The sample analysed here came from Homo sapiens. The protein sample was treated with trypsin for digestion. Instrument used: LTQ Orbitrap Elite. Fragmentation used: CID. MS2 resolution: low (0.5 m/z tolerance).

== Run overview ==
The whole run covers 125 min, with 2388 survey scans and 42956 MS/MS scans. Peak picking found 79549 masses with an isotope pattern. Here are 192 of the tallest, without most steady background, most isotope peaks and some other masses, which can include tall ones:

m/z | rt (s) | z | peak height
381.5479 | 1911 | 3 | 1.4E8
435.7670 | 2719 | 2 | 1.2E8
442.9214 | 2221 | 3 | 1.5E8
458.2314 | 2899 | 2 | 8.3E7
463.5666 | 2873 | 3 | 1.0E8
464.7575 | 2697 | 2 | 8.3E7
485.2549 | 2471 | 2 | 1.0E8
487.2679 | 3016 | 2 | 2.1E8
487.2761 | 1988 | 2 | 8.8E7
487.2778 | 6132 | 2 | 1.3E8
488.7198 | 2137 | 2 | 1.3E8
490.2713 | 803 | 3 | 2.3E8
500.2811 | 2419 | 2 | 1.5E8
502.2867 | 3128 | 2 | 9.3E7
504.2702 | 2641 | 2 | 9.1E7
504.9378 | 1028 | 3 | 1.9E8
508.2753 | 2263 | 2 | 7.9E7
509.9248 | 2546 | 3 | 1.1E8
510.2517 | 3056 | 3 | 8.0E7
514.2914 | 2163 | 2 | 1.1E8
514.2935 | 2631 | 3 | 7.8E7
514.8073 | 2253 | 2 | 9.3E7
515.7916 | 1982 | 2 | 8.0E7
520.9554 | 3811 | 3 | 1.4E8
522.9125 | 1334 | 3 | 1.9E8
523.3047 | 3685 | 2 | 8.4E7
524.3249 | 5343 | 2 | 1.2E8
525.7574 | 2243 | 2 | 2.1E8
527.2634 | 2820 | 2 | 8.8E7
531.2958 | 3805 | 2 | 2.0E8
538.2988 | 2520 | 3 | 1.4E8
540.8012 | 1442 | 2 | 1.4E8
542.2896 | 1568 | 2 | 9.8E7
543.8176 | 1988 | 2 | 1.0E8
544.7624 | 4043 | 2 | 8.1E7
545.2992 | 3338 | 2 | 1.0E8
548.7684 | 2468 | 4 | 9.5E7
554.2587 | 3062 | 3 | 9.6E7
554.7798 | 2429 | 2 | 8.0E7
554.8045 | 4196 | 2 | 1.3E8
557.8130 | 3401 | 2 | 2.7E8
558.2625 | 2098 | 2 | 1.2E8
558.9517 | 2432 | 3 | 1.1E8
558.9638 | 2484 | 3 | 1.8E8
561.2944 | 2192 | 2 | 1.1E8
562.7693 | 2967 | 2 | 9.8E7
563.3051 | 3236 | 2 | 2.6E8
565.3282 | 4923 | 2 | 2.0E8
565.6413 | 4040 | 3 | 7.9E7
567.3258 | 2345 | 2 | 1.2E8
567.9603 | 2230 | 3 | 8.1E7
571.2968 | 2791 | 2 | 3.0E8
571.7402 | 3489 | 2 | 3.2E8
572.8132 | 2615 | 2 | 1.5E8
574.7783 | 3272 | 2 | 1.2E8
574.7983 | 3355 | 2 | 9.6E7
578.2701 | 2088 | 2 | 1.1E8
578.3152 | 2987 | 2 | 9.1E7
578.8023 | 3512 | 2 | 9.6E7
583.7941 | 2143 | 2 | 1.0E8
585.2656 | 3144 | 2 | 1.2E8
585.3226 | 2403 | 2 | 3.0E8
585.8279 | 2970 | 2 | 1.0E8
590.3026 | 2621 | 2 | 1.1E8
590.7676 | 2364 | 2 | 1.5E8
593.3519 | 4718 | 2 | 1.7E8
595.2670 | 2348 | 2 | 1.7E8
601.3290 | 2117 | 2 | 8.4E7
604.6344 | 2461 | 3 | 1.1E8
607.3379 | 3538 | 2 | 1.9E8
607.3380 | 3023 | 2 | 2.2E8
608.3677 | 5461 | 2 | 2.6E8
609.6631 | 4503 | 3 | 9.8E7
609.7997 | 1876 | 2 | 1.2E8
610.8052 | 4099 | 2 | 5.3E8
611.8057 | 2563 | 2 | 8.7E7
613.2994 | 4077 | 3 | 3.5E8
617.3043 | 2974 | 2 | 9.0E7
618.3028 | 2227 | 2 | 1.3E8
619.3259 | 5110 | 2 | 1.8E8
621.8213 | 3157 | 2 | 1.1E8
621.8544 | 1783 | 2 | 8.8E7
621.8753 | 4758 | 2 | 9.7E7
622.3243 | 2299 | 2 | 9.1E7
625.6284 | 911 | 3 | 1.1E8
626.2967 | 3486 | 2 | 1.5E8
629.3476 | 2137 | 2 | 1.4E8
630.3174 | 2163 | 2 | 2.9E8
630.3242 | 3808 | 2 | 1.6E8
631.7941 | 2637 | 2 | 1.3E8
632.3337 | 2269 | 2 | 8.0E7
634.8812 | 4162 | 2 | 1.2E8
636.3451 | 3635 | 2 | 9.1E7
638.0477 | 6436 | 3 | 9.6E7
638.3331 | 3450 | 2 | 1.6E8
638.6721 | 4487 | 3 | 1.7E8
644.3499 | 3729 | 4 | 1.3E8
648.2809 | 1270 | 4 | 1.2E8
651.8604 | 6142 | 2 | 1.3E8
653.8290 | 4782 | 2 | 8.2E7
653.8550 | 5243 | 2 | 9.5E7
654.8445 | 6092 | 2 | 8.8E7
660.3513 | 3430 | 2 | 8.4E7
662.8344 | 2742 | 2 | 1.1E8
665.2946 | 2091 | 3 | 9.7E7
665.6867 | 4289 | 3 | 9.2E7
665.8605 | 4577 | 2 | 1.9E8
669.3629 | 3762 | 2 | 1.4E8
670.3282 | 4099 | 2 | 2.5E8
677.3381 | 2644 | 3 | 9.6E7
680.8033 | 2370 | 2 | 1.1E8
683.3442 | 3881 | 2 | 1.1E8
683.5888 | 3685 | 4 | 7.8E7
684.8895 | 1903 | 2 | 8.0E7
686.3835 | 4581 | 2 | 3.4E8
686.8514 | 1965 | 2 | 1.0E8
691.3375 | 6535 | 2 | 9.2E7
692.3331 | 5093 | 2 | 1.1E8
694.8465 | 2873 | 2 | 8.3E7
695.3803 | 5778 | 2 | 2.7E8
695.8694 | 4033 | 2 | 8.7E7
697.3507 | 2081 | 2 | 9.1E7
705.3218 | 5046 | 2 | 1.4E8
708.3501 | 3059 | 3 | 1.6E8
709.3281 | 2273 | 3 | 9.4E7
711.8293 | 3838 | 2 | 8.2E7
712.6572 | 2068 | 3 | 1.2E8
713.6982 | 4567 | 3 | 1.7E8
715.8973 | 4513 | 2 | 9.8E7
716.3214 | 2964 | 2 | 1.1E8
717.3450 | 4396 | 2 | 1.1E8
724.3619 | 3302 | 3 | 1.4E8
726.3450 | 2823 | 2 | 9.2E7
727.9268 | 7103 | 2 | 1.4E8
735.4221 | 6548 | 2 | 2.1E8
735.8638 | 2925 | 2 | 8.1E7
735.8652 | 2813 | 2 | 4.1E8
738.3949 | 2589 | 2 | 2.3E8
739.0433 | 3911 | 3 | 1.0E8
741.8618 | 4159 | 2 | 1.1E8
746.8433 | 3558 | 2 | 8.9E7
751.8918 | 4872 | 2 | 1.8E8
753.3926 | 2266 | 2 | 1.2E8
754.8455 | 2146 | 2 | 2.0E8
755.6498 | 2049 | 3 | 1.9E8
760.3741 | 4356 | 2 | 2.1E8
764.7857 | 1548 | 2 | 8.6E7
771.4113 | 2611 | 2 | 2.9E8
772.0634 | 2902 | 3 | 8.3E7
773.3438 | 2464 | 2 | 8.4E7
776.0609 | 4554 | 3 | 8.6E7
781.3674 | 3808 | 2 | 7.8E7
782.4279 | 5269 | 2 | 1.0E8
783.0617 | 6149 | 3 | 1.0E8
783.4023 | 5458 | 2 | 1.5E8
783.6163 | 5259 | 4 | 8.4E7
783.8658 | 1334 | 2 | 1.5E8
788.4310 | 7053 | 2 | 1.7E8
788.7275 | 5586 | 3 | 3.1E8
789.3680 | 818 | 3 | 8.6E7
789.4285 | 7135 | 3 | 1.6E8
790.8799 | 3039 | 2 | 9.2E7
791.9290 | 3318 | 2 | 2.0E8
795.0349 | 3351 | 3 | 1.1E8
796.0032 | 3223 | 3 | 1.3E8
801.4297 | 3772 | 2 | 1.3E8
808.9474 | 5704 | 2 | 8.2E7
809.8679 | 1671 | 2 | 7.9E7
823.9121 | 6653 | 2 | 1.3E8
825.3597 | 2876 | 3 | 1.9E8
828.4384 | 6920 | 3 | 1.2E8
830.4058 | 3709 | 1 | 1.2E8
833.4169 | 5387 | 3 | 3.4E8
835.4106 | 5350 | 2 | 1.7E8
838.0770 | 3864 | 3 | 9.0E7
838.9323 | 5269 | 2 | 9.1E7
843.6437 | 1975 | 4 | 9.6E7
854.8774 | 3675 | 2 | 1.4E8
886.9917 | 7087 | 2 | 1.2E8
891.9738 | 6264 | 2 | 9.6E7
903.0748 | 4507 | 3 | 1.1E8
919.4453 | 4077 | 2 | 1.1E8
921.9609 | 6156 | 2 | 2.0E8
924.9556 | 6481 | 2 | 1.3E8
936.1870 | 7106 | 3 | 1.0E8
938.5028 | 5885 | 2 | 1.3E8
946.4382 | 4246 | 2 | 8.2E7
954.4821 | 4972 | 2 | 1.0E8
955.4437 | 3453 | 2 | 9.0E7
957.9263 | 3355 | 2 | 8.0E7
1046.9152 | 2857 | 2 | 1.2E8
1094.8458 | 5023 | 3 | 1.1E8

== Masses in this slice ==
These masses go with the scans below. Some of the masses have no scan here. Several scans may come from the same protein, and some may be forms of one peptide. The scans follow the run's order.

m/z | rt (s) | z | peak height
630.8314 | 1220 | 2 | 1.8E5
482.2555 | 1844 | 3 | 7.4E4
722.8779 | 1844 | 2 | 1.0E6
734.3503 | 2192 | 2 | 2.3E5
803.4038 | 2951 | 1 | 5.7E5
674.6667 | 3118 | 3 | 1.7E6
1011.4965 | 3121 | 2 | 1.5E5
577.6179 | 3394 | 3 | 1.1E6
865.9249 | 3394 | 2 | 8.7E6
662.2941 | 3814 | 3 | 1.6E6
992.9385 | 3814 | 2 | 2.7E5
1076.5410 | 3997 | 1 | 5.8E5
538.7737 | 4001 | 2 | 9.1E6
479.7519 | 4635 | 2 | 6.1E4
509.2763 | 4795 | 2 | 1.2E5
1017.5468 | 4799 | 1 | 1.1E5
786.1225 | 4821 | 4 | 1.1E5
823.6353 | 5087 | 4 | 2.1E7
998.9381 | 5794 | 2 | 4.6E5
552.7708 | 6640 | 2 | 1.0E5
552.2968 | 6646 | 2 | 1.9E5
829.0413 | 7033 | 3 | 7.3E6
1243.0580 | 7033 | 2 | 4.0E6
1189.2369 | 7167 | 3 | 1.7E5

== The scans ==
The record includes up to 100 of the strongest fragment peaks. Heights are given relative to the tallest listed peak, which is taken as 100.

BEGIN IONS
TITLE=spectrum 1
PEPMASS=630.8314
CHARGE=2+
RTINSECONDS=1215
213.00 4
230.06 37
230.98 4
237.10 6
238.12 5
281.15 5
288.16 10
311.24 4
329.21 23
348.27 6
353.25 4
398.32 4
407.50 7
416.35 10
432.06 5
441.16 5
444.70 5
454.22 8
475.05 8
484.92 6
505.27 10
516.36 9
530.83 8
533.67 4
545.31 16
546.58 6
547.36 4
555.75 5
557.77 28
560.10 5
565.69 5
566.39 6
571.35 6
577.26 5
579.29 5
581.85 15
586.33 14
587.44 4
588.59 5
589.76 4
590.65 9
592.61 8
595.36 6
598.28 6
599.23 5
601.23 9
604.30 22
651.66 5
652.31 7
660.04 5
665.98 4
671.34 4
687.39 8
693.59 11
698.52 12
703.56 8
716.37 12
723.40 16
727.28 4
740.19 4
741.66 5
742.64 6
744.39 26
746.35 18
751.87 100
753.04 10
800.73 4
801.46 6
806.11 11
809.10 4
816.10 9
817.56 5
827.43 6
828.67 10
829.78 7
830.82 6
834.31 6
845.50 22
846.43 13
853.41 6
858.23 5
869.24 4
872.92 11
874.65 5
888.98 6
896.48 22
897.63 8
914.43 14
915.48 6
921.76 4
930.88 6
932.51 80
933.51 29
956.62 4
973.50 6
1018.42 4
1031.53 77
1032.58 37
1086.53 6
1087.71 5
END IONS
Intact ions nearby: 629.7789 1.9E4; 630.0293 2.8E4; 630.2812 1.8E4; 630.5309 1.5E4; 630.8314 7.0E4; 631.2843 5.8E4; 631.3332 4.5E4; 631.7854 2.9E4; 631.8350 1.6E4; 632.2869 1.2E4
Plausible peptides:
1. TQVSTQAEQLR, probability 0.99
Labelled peaks: y8 (932.51), y9 (1031.53), y9 isotope (1032.58), b2 (230.06), y8 isotope (933.51), y6 (744.39), b3 (329.21), y7 (845.50), y4 (545.31), y7 isotope (846.43), b7 (716.37), y3 or b4 (416.35), y2 (288.16), y9^2 (516.36), b9 (973.50), b10 (1086.53), b10 isotope (1087.71), b3-H2O (311.24)

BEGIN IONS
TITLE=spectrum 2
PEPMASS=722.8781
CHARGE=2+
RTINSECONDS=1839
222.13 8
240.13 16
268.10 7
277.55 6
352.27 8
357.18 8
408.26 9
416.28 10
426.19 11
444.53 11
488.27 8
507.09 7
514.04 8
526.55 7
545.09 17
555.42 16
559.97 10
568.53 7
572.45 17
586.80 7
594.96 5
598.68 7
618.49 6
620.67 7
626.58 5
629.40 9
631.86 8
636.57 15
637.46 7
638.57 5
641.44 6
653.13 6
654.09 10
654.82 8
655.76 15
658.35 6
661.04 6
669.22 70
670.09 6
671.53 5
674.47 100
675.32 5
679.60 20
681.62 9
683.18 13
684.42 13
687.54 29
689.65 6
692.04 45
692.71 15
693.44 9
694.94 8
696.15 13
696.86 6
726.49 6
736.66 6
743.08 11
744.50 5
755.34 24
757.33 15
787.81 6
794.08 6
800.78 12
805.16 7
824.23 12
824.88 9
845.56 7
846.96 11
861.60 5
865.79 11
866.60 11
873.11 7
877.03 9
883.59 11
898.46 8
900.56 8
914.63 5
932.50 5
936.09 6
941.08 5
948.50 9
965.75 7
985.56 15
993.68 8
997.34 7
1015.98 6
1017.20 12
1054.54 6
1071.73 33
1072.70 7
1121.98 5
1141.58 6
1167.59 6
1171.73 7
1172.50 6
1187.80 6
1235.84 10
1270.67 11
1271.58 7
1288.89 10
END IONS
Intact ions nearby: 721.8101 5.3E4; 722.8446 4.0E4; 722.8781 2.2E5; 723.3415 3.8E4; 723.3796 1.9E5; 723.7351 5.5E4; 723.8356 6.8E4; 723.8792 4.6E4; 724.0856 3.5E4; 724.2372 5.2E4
Plausible peptides:
1. (+27.99)-TQVSTQAEQLRR, probability 0.90
Labelled peaks: y6-NH3 (755.34), b5 or y9^2 (545.09), y4 (572.45), b2-H2O (240.13), y4-NH3 (555.42), y5-NH3 (684.42), b4-H2O (426.19), b11 (1270.67), a4 (416.28), b3 (357.18), y7 (900.56), b11 isotope (1271.58), b7 (744.50)

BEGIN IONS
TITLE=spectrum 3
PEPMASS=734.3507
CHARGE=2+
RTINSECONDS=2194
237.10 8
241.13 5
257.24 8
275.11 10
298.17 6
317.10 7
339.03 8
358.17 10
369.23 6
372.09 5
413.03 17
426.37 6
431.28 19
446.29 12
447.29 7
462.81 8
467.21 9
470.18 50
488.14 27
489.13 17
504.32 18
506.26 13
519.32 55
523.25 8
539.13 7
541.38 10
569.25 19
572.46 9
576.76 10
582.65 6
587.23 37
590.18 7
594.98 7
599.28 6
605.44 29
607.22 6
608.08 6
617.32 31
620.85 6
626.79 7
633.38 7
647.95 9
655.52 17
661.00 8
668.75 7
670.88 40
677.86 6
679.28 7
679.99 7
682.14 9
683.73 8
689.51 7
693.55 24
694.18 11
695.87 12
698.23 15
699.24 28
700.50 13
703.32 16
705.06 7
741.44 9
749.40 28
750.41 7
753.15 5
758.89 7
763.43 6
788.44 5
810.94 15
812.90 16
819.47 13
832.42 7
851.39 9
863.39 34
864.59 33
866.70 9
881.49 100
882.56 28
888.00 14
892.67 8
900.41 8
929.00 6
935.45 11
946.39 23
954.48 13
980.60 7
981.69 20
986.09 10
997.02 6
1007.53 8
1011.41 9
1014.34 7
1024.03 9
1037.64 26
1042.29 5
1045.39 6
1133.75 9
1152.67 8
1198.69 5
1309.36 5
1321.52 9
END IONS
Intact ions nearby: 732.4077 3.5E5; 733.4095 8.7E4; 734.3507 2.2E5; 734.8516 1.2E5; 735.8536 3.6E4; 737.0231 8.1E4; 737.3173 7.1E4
Plausible peptides:
1. (+27.99)-TEGDGVYTLNDKK, probability 0.75
Labelled peaks: y7 (881.49), y9^2 (519.32), b5-H2O (470.18), b6 (587.23), y5 (617.32), y11^2 (605.44), y7 isotope (882.56), b5 (488.14), y9 (1037.64), b9-H2O (946.39), b6-H2O (569.25), b4 (431.28), y4 (504.32), y2 (275.11), y10^2 (576.76), b12 (1321.52), b8 (851.39), y2-H2O (257.24), y10 (1152.67), y8 (980.60), y5-H2O (599.28), b3-H2O (298.17), b2-H2O (241.13)

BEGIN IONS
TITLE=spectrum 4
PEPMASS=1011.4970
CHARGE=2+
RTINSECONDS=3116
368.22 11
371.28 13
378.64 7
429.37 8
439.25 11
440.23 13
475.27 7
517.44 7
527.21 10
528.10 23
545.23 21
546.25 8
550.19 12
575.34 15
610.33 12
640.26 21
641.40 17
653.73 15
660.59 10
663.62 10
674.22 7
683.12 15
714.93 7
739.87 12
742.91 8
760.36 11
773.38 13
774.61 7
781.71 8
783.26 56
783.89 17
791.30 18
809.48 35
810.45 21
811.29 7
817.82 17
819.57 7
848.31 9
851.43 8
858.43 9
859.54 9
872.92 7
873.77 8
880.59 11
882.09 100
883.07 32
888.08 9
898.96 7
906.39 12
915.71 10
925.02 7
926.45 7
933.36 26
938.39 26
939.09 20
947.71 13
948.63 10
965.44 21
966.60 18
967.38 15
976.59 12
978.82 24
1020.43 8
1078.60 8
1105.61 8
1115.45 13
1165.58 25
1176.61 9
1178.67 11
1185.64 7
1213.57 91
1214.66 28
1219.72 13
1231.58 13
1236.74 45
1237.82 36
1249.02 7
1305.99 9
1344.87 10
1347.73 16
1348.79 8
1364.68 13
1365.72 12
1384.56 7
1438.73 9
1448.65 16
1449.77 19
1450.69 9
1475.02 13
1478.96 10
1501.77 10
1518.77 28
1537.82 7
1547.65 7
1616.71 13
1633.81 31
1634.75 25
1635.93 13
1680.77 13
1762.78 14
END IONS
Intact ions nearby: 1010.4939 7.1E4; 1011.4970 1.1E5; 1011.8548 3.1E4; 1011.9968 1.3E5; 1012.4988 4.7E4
Plausible peptides:
1. (+27.99)-ENADSLQASLRPHADELK, probability 0.90
Labelled peaks: b16^2 (882.09), b11 (1213.57), y14^2 (783.26), y11 (1236.74), y11 isotope (1237.82), y7 (809.48), b15 (1633.81), b14 (1518.77), b11 isotope (1214.66), b15 isotope (1634.75), y10 (1165.58), b5-NH3 (528.10), y7 isotope (810.45), b5 (545.23), b6-H2O (640.26), y8 (965.44), y12-NH3 (1347.73), y12^2 (683.12), y5 (575.34), b16 (1762.78), y3-H2O (371.28), y11-NH3 (1219.72), y12 (1364.68), b4-H2O (440.23), b15-NH3 (1616.71), y12 isotope (1365.72), b5-H2O (527.21), b14-NH3 (1501.77), y12-NH3 isotope (1348.79), b5 isotope (546.25), y9 (1078.60), b9-H2O (926.45), a11 (1185.64)

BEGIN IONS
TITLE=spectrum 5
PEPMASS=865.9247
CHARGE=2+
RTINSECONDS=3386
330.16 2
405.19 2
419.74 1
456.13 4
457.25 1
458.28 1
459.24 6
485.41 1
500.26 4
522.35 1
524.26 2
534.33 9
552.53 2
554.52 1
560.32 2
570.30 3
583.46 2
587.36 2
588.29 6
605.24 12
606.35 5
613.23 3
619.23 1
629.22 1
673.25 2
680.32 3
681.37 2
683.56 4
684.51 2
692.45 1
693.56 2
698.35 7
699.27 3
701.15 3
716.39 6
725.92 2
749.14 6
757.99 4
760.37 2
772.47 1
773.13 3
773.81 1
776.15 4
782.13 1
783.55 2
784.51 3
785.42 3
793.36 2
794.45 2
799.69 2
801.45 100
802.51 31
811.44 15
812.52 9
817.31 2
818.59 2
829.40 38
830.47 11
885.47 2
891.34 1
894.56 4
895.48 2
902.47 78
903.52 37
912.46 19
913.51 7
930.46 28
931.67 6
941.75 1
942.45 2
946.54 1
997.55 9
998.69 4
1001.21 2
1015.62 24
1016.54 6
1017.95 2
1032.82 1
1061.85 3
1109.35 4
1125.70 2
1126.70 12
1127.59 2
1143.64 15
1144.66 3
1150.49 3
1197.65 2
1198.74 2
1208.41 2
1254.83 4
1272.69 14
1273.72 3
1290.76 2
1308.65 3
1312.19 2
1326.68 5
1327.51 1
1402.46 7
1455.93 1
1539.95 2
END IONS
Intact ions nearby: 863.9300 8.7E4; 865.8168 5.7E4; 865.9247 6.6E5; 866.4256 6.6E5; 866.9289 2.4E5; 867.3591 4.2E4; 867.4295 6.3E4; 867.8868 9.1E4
Plausible peptides:
1. SELEEQLTPVAEETR, probability 0.99
Labelled peaks: y7 (801.45), y8 (902.47), b7 (829.40), y8 isotope (903.52), y7 isotope (802.51), b8 (930.46), y9 (1015.62), b8-H2O (912.46), y10 (1143.64), b7-H2O (811.44), y11 (1272.69), b10 or y10-NH3 (1126.70), y5 (605.24), b7 isotope (830.47), y9-H2O (997.55), y4 (534.33), b7-H2O isotope (812.52), b6-H2O (698.35), y9 isotope (1016.54), b6 (716.39), b4 (459.24), b12 (1326.68), y5 isotope (606.35), y9-H2O isotope (998.69), y13^2 (757.99), y11 isotope (1273.72), b5-H2O (570.30), y10 isotope (1144.66), y7-NH3 (784.51), b12-H2O (1308.65), a5 (560.32), b3 (330.16), b11 (1197.65), b11 isotope (1198.74), b12 isotope (1327.51)

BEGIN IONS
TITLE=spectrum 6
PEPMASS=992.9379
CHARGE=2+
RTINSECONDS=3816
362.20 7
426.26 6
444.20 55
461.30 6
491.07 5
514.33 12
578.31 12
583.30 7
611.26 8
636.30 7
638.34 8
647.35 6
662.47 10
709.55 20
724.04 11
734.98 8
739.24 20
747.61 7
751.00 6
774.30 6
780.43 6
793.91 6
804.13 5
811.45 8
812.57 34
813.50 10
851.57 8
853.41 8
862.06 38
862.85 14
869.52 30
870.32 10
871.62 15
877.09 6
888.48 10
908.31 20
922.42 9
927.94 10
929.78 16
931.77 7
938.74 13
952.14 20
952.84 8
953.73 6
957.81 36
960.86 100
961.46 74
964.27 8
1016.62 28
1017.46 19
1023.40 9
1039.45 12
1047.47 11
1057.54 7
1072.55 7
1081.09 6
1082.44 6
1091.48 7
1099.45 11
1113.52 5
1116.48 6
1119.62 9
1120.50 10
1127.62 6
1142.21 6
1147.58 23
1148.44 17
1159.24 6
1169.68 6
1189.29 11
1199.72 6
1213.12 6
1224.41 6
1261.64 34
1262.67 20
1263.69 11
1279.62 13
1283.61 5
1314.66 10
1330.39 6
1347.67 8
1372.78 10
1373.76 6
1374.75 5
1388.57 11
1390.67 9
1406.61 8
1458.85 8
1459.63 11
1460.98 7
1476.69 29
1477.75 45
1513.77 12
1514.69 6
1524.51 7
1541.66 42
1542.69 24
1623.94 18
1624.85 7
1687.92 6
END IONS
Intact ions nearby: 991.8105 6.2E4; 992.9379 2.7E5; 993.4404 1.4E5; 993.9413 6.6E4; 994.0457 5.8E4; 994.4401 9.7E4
Plausible peptides:
1. M(+15.99)DVFSQNMFC(+57.02)AGHPSLK, probability 0.99
Labelled peaks: y4 (444.20), b13 (1541.66), y15^2 (862.06), y14^2 (812.57), y11 (1261.64), y8 (869.52), y13 (1476.69), y9 (1016.62), b13 isotope (1542.69), y10 (1147.58), y7 (709.55), y11 isotope (1262.67), y9 isotope (1017.46), y14 (1623.94), y10 isotope (1148.44), b5-H2O (578.31), b9-NH3 (1099.45), y13-NH3 (1459.63), y8 isotope (870.32), b11 (1347.67), y13-H2O (1458.85), y8-H2O (851.57), y6 (638.34), b3 (362.20), y14 isotope (1624.85), b9 (1116.48)

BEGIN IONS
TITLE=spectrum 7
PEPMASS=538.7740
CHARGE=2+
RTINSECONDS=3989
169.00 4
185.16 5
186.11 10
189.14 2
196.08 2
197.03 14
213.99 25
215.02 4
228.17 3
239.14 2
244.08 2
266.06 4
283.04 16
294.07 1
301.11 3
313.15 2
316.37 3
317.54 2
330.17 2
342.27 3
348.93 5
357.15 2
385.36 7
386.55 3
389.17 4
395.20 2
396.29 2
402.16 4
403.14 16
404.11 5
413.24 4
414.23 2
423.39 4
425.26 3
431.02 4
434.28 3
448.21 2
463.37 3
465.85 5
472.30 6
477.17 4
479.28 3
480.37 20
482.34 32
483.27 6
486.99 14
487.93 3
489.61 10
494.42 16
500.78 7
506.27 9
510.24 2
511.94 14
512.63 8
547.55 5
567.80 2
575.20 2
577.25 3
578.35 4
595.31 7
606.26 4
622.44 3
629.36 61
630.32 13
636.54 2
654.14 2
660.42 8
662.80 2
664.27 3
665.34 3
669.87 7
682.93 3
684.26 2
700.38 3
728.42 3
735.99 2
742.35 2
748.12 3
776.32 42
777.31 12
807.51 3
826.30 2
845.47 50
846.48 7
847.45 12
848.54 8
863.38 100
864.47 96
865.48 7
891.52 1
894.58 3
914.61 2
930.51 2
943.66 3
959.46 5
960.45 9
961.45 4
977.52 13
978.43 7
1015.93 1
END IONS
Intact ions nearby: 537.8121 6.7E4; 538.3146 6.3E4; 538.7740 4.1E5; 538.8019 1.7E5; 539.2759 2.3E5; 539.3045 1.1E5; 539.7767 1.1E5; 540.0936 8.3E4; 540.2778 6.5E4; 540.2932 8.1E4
Plausible peptides:
1. VNSFFSTFK, probability 0.99
Labelled peaks: y7 (863.38), y5 (629.36), y6 (776.32), y4 (482.34), b2 (213.99), y8-H2O^2 (480.37), b3-H2O (283.04), b2-NH3 (197.03), y8 (977.52), y5 isotope (630.32), y6 isotope (777.31), a2 (186.11), y8^2 (489.61), y8-NH3 (960.45), y8 isotope (978.43), b5 (595.31), y4 isotope (483.27), y8-H2O (959.46), y8-NH3 isotope (961.45), b5-H2O (577.25), b6-H2O (664.27), b3 (301.11), y3 (395.20)

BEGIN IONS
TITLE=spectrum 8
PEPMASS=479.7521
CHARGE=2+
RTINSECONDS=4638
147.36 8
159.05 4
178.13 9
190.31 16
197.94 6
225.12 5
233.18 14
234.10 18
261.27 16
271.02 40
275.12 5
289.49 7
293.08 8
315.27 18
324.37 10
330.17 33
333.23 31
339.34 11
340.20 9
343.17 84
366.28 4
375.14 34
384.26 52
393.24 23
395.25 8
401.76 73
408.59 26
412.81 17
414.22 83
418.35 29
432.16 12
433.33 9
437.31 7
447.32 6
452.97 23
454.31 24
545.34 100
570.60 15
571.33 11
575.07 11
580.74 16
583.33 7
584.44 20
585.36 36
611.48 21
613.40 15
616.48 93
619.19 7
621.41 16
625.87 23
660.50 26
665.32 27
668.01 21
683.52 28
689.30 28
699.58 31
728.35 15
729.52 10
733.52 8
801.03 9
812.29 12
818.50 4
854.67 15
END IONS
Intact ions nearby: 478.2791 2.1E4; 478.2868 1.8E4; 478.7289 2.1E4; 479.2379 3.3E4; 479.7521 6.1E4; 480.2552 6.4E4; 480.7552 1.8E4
Plausible peptides:
1. (+27.99)-QWAGLVEK, probability 0.90
Labelled peaks: y5 (545.34), y6 (616.48), b2 (343.17), b3 (414.22), y7^2 (401.76), y3 (375.14), b6 (683.52), b6-H2O (665.32), b5 (584.44), a2 (315.27), b7 (812.29), y1 (147.36), imm W (159.05)

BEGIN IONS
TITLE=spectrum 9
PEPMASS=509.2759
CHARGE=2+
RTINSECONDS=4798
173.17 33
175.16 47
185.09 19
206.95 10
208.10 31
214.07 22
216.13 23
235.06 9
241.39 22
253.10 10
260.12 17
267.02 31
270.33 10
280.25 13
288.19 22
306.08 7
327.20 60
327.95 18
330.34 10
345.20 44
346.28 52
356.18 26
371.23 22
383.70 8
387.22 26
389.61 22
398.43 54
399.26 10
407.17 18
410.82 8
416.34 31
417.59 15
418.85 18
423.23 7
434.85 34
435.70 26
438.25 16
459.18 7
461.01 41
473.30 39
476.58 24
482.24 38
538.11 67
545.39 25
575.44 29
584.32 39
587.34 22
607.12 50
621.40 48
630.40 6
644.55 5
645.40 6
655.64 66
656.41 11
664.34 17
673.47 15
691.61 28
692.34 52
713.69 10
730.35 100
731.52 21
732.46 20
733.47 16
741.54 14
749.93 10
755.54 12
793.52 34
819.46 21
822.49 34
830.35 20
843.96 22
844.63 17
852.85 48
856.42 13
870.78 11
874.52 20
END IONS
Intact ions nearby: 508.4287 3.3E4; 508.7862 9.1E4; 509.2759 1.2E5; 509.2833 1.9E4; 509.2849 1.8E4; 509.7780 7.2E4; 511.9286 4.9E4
Plausible peptides:
1. (+27.99)-VAAGAFQGLR, probability 0.90
Labelled peaks: b8 (730.35), b4 (327.20), y6^2 (346.28), y1 (175.16), y3 (345.20), y4 (473.30), b6 (545.39), y2 (288.19), b8 isotope (731.52), y8 (819.46), a7 (645.40)

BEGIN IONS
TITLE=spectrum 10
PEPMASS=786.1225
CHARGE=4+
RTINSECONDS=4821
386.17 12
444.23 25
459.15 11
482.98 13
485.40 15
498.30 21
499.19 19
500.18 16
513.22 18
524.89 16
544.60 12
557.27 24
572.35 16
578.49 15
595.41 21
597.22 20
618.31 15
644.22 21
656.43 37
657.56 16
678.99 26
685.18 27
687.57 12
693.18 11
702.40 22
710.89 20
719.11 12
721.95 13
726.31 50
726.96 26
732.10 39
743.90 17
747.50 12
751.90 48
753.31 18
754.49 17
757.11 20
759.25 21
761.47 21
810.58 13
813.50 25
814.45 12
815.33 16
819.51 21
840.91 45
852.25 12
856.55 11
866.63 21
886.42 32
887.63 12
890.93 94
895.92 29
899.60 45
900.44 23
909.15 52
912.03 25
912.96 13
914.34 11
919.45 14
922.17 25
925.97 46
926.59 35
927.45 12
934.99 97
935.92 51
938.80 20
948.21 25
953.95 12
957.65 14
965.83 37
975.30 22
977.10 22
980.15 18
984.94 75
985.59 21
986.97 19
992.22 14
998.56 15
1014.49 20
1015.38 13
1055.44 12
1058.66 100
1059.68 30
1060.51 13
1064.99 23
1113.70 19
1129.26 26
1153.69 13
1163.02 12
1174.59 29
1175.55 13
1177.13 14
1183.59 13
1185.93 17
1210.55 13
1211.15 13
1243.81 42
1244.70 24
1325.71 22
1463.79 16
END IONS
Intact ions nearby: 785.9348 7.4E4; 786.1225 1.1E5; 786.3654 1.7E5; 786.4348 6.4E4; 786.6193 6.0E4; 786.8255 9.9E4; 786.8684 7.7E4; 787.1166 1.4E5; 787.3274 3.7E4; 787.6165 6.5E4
Plausible peptides:
1. QGYQLIE(-18.01)GNQVLHSFTAVC(+57.02)QDDGTWHR, probability 0.70
Labelled peaks: b17^2 (934.99), b18^2 (984.94), y15^2 (909.15), b16^2 (899.60), b22^2 (1243.81), b13^2 (732.10), y16^2 (965.83), y5 (656.43), y7 (886.42), y9 (1174.59), b12 (1325.71), y3 (498.30), b9 (985.59), y8 (1014.49), b10 (1113.70), y5 isotope (657.56), b5-H2O (572.35), y9 isotope (1175.55)

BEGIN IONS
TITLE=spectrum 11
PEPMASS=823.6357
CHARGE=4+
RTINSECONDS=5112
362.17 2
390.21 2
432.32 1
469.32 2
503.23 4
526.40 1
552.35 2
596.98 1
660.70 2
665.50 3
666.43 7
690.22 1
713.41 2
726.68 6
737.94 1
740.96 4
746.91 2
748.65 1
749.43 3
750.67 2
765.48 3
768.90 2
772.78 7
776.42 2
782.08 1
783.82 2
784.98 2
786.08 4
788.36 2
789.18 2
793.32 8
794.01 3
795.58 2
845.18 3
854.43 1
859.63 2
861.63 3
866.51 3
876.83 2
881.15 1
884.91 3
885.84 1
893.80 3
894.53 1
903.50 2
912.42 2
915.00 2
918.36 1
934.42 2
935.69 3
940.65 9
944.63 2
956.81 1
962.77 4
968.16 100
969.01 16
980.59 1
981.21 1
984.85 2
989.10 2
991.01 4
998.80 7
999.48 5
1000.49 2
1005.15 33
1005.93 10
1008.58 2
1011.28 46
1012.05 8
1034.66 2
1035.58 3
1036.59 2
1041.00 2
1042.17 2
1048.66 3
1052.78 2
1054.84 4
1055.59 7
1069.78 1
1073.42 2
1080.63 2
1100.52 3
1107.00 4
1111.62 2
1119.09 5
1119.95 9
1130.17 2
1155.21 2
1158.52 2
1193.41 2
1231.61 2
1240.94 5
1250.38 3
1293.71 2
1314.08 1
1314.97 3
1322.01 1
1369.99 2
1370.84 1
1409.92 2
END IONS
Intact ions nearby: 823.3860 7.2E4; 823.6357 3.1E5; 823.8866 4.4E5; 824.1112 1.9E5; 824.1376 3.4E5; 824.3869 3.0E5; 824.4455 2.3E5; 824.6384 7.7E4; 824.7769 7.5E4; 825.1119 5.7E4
Plausible peptides:
1. FLEPFDIDDHQQVHC(+57.02)PYDQLQIYANGK via the M+1 peak, probability 0.75
Labelled peaks: y25^3 (1011.28), y25-H2O^3 or y25-NH3^3 (1005.15), b18-H2O^2 (1119.95), y7 (793.32), b14^2 (861.63), y6 (665.50), b6 (749.43), y15^2 (903.50), b3 (390.21), a3 (362.17)

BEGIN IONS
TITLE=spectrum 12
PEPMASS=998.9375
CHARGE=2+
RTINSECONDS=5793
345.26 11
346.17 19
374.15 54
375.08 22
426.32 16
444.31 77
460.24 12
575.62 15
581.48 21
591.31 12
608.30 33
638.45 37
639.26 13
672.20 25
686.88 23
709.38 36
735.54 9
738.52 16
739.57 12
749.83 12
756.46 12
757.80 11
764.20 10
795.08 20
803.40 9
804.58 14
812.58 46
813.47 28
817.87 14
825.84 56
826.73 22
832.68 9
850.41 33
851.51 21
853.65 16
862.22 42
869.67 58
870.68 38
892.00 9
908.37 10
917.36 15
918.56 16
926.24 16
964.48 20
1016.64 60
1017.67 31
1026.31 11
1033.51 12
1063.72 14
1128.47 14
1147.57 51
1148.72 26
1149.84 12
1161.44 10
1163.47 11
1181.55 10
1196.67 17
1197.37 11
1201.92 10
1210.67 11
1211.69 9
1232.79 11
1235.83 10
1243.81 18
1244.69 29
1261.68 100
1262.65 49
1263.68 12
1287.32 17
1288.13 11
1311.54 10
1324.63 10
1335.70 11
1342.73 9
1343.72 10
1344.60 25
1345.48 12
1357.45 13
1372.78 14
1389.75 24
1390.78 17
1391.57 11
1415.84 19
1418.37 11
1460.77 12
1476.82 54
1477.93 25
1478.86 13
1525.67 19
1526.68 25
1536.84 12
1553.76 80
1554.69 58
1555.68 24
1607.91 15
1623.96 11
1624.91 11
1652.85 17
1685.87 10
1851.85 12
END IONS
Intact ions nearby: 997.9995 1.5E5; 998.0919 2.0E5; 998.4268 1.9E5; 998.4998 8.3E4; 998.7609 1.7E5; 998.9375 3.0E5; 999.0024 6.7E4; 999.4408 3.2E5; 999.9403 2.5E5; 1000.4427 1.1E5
Compared with scan 6, the neutral mass is about 12.00 Da heavier. Shared peaks include that scan's y7, y9, y10, y11, y13, y14, y14^2 and y15^2. Shifted by that mass: scan 6's b3 to 374.15, b9 to 1128.47, b13 to 1553.76.
Plausible peptides:
1. (+27.99)-MDVFSQNMFC(+57.02)AGHPSLK, probability 0.75
Labelled peaks: y11 (1261.68), b13 (1553.76), y4 (444.31), y9 (1016.64), b13 isotope (1554.69), y8 or b15^2 (869.67), b14^2 (825.84), b3 (374.15), y13 (1476.82), y10 (1147.57), y11 isotope (1262.65), y14^2 (812.58), y15^2 (862.22), y6 (638.45), y7 (709.38), b5 (608.30), b7 (850.41), y9 isotope (1017.67), y10 isotope (1148.72), y13 isotope (1477.93), y12 (1389.75), y5 (581.48), b8-NH3 (964.48), a3 (346.17), a13 (1525.67), y12 isotope (1390.78), y4-H2O or y8-H2O^2 (426.32), b9 (1128.47), y6 isotope (639.26), y14 isotope (1624.91), y14 (1623.96)

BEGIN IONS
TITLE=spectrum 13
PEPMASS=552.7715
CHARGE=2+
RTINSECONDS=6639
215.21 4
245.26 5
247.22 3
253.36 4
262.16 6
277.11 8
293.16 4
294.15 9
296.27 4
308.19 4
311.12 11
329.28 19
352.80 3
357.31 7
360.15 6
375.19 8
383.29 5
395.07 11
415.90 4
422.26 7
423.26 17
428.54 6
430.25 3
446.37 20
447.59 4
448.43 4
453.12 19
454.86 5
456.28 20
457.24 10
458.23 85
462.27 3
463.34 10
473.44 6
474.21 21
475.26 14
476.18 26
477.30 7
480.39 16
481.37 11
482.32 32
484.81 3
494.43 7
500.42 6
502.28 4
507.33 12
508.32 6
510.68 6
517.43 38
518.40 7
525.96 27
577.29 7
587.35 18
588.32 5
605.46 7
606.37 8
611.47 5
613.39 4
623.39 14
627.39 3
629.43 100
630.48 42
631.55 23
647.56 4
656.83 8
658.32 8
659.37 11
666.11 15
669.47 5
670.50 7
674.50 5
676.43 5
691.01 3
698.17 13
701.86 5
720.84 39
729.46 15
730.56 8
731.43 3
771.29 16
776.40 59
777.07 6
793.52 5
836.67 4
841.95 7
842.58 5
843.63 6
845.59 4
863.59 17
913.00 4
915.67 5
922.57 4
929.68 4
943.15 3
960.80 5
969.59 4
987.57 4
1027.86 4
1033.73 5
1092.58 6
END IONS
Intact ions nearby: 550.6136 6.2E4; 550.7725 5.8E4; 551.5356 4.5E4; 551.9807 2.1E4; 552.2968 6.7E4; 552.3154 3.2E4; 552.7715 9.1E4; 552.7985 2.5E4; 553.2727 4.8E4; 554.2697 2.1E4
Against scan 7, this peptide measures about 27.99 Da heavier. The peaks in common include scan 7's y4, y5, y6 and y7. Moved by the same mass: scan 7's b3 to 329.28, b5 to 623.39.
Plausible peptides:
1. (+27.99)-VNSFFSTFK, probability 0.90
Labelled peaks: y5 (629.43), b4-H2O (458.23), y6 (776.40), y5 isotope (630.48), y4 (482.32), b4 (476.18), b3 (329.28), y7 (863.59), b5 (623.39), y2 (294.15), b5-NH3 (606.37), b5-H2O (605.46), b4 isotope (477.30), b7-H2O (793.52), y5-H2O (611.47), y7-H2O (845.59)

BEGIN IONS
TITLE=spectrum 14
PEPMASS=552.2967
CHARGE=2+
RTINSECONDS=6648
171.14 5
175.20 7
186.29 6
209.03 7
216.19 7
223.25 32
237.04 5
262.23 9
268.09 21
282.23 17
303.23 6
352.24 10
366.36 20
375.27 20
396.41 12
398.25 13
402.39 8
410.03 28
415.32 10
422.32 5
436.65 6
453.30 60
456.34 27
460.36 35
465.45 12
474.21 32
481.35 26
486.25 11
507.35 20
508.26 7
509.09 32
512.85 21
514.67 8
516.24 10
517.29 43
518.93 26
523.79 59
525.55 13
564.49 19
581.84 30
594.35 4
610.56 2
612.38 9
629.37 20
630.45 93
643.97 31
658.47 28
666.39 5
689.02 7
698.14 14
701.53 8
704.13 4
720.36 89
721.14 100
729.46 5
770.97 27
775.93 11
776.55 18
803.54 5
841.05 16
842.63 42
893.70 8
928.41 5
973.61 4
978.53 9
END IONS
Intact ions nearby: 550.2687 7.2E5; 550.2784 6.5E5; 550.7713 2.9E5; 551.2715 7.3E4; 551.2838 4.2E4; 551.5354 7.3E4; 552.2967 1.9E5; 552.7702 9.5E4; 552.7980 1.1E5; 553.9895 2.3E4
Plausible peptides:
1. (+27.99)-MNTVIAALSR, probability 0.85
Labelled peaks: y6 (630.45), y5 (517.29), b8 (842.63), b4 (474.21), b6 (658.47), b4-H2O (456.34), y3 or b3 (375.27), y6-H2O (612.38), y2 (262.23), y1 (175.20)

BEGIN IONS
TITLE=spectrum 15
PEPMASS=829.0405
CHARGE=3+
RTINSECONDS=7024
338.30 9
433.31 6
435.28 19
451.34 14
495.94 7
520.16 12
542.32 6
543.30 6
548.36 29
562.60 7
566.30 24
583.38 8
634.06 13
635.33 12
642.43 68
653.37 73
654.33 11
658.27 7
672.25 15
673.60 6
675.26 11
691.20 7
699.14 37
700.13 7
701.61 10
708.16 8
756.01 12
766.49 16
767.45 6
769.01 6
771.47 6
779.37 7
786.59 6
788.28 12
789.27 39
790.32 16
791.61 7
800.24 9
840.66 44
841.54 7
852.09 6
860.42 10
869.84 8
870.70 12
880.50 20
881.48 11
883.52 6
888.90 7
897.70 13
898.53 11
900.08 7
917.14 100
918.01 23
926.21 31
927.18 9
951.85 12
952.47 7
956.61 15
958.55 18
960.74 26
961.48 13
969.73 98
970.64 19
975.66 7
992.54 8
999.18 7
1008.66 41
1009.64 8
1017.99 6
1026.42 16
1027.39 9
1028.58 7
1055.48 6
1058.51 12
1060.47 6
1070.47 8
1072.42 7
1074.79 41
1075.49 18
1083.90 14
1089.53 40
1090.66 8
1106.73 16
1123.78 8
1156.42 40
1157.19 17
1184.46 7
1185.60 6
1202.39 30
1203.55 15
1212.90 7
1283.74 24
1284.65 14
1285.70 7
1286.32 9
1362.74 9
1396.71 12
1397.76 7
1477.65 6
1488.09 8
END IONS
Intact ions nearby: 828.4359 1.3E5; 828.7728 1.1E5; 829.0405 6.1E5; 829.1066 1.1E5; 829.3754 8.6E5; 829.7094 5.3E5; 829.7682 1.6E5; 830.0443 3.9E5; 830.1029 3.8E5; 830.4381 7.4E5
Plausible peptides:
1. DGFDISGNPWIC(+57.02)DQNLSDLYR, probability 0.99
Labelled peaks: b16^2 (917.14), y16^2 (969.73), y5 (653.37), y10^2 (642.43), y13^2 (840.66), y8 (1008.66), b19^2 (1074.79), b20^2 (1156.42), b10 (1089.53), b8-NH3 (789.27), y11^2 (699.14), y15^2 (926.21), b5 or y4-H2O (548.36), b17^2 or y16-H2O^2 (960.74), y10 (1283.74), y4 (566.30), y7 (880.50), b4 (435.28), b8-NH3 isotope (790.32), y17^2 (1026.42), y6 (766.49), y18^2 (1083.90), y3 (451.34), y10 isotope (1284.65), y14^2 (897.70), b6 (635.33), y11 (1396.71), y7 isotope (881.48), y5 isotope (654.33), b15^2 (860.42), b12 (1362.74), y2 (338.30), y9 (1123.78), y8 isotope (1009.64), b10 isotope (1090.66), y11 isotope (1397.76), b13 (1477.65), y3-H2O (433.31), y6 isotope (767.45)

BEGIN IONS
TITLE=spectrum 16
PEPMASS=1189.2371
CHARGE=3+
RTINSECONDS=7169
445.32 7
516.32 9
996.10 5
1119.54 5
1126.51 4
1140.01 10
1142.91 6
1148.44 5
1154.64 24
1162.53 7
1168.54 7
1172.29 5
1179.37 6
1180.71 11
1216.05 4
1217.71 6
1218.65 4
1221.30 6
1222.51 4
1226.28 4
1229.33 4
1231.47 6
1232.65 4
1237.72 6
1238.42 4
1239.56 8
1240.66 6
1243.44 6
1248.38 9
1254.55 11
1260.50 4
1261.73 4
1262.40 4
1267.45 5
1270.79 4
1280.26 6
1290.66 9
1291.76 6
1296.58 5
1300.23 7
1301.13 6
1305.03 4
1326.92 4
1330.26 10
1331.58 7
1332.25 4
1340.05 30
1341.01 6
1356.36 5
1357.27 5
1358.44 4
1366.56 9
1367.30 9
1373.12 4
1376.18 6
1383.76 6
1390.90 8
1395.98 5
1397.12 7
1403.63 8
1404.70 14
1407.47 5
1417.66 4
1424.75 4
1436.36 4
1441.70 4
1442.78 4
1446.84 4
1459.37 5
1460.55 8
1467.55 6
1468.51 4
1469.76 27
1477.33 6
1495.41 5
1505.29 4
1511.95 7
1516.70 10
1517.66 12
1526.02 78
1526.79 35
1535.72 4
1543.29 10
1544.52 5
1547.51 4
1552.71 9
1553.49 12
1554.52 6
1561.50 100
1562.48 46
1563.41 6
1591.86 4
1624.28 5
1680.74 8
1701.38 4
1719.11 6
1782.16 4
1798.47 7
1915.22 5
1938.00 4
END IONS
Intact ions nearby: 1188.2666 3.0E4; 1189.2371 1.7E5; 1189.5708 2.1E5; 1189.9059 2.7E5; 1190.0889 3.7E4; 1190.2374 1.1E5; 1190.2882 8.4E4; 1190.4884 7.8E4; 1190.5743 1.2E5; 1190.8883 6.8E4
Plausible peptides: no peptide assigned

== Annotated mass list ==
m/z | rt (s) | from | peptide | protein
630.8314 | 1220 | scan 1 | TQVSTQAEQLR | APOA4
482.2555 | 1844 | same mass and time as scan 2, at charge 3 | (+27.99)-TQVSTQAEQLRR | APOA4
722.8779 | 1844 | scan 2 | (+27.99)-TQVSTQAEQLRR | APOA4
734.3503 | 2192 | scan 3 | (+27.99)-TEGDGVYTLNDKK (uncertain) | HP (or a close relative), if the peptide is right
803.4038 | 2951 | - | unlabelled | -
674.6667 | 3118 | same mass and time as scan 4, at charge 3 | (+27.99)-ENADSLQASLRPHADELK | APOA4
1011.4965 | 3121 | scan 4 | (+27.99)-ENADSLQASLRPHADELK | APOA4
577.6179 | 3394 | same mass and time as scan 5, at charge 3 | SELEEQLTPVAEETR | APOE
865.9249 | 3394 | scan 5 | SELEEQLTPVAEETR | APOE
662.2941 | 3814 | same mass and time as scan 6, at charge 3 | M(+15.99)DVFSQNMFC(+57.02)AGHPSLK | C1R
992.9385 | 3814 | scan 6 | M(+15.99)DVFSQNMFC(+57.02)AGHPSLK | C1R
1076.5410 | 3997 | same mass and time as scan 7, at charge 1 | VNSFFSTFK | APOA4
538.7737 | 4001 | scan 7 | VNSFFSTFK | APOA4
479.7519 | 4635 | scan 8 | (+27.99)-QWAGLVEK | APOE
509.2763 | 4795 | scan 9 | (+27.99)-VAAGAFQGLR | LRG1
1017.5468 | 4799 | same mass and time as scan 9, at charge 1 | (+27.99)-VAAGAFQGLR | LRG1
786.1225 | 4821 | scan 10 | QGYQLIE(-18.01)GNQVLHSFTAVC(+57.02)QDDGTWHR (uncertain) | C1R, if the peptide is right
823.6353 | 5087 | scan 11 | FLEPFDIDDHQQVHC(+57.02)PYDQLQIYANGK via the M+1 peak (uncertain) | C1R, if the peptide is right
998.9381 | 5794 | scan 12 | (+27.99)-MDVFSQNMFC(+57.02)AGHPSLK (uncertain) | C1R, if the peptide is right
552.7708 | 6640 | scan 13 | (+27.99)-VNSFFSTFK | APOA4
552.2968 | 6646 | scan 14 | (+27.99)-MNTVIAALSR | SERPINA6
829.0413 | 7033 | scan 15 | DGFDISGNPWIC(+57.02)DQNLSDLYR | LRG1
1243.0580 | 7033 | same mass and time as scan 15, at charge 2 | DGFDISGNPWIC(+57.02)DQNLSDLYR | LRG1
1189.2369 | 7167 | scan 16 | unlabelled | -

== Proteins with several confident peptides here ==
- Scans 1, 2, 4, 7 and 13: 4 peptides of Apolipoprotein A-IV (APOA4, P06727). These scans cover residues 144-155, 170-187 and 351-359 of its 396 residues.
- Scans 5 and 8: 2 peptides of Apolipoprotein E (APOE, P02649). These scans cover residues 94-108 and 293-300 of its 317 residues.
- Scans 9 and 15: 2 peptides of Leucine-rich alpha-2-glycoprotein (LRG1, P02750). These scans cover residues 251-260 and 292-312 of its 347 residues.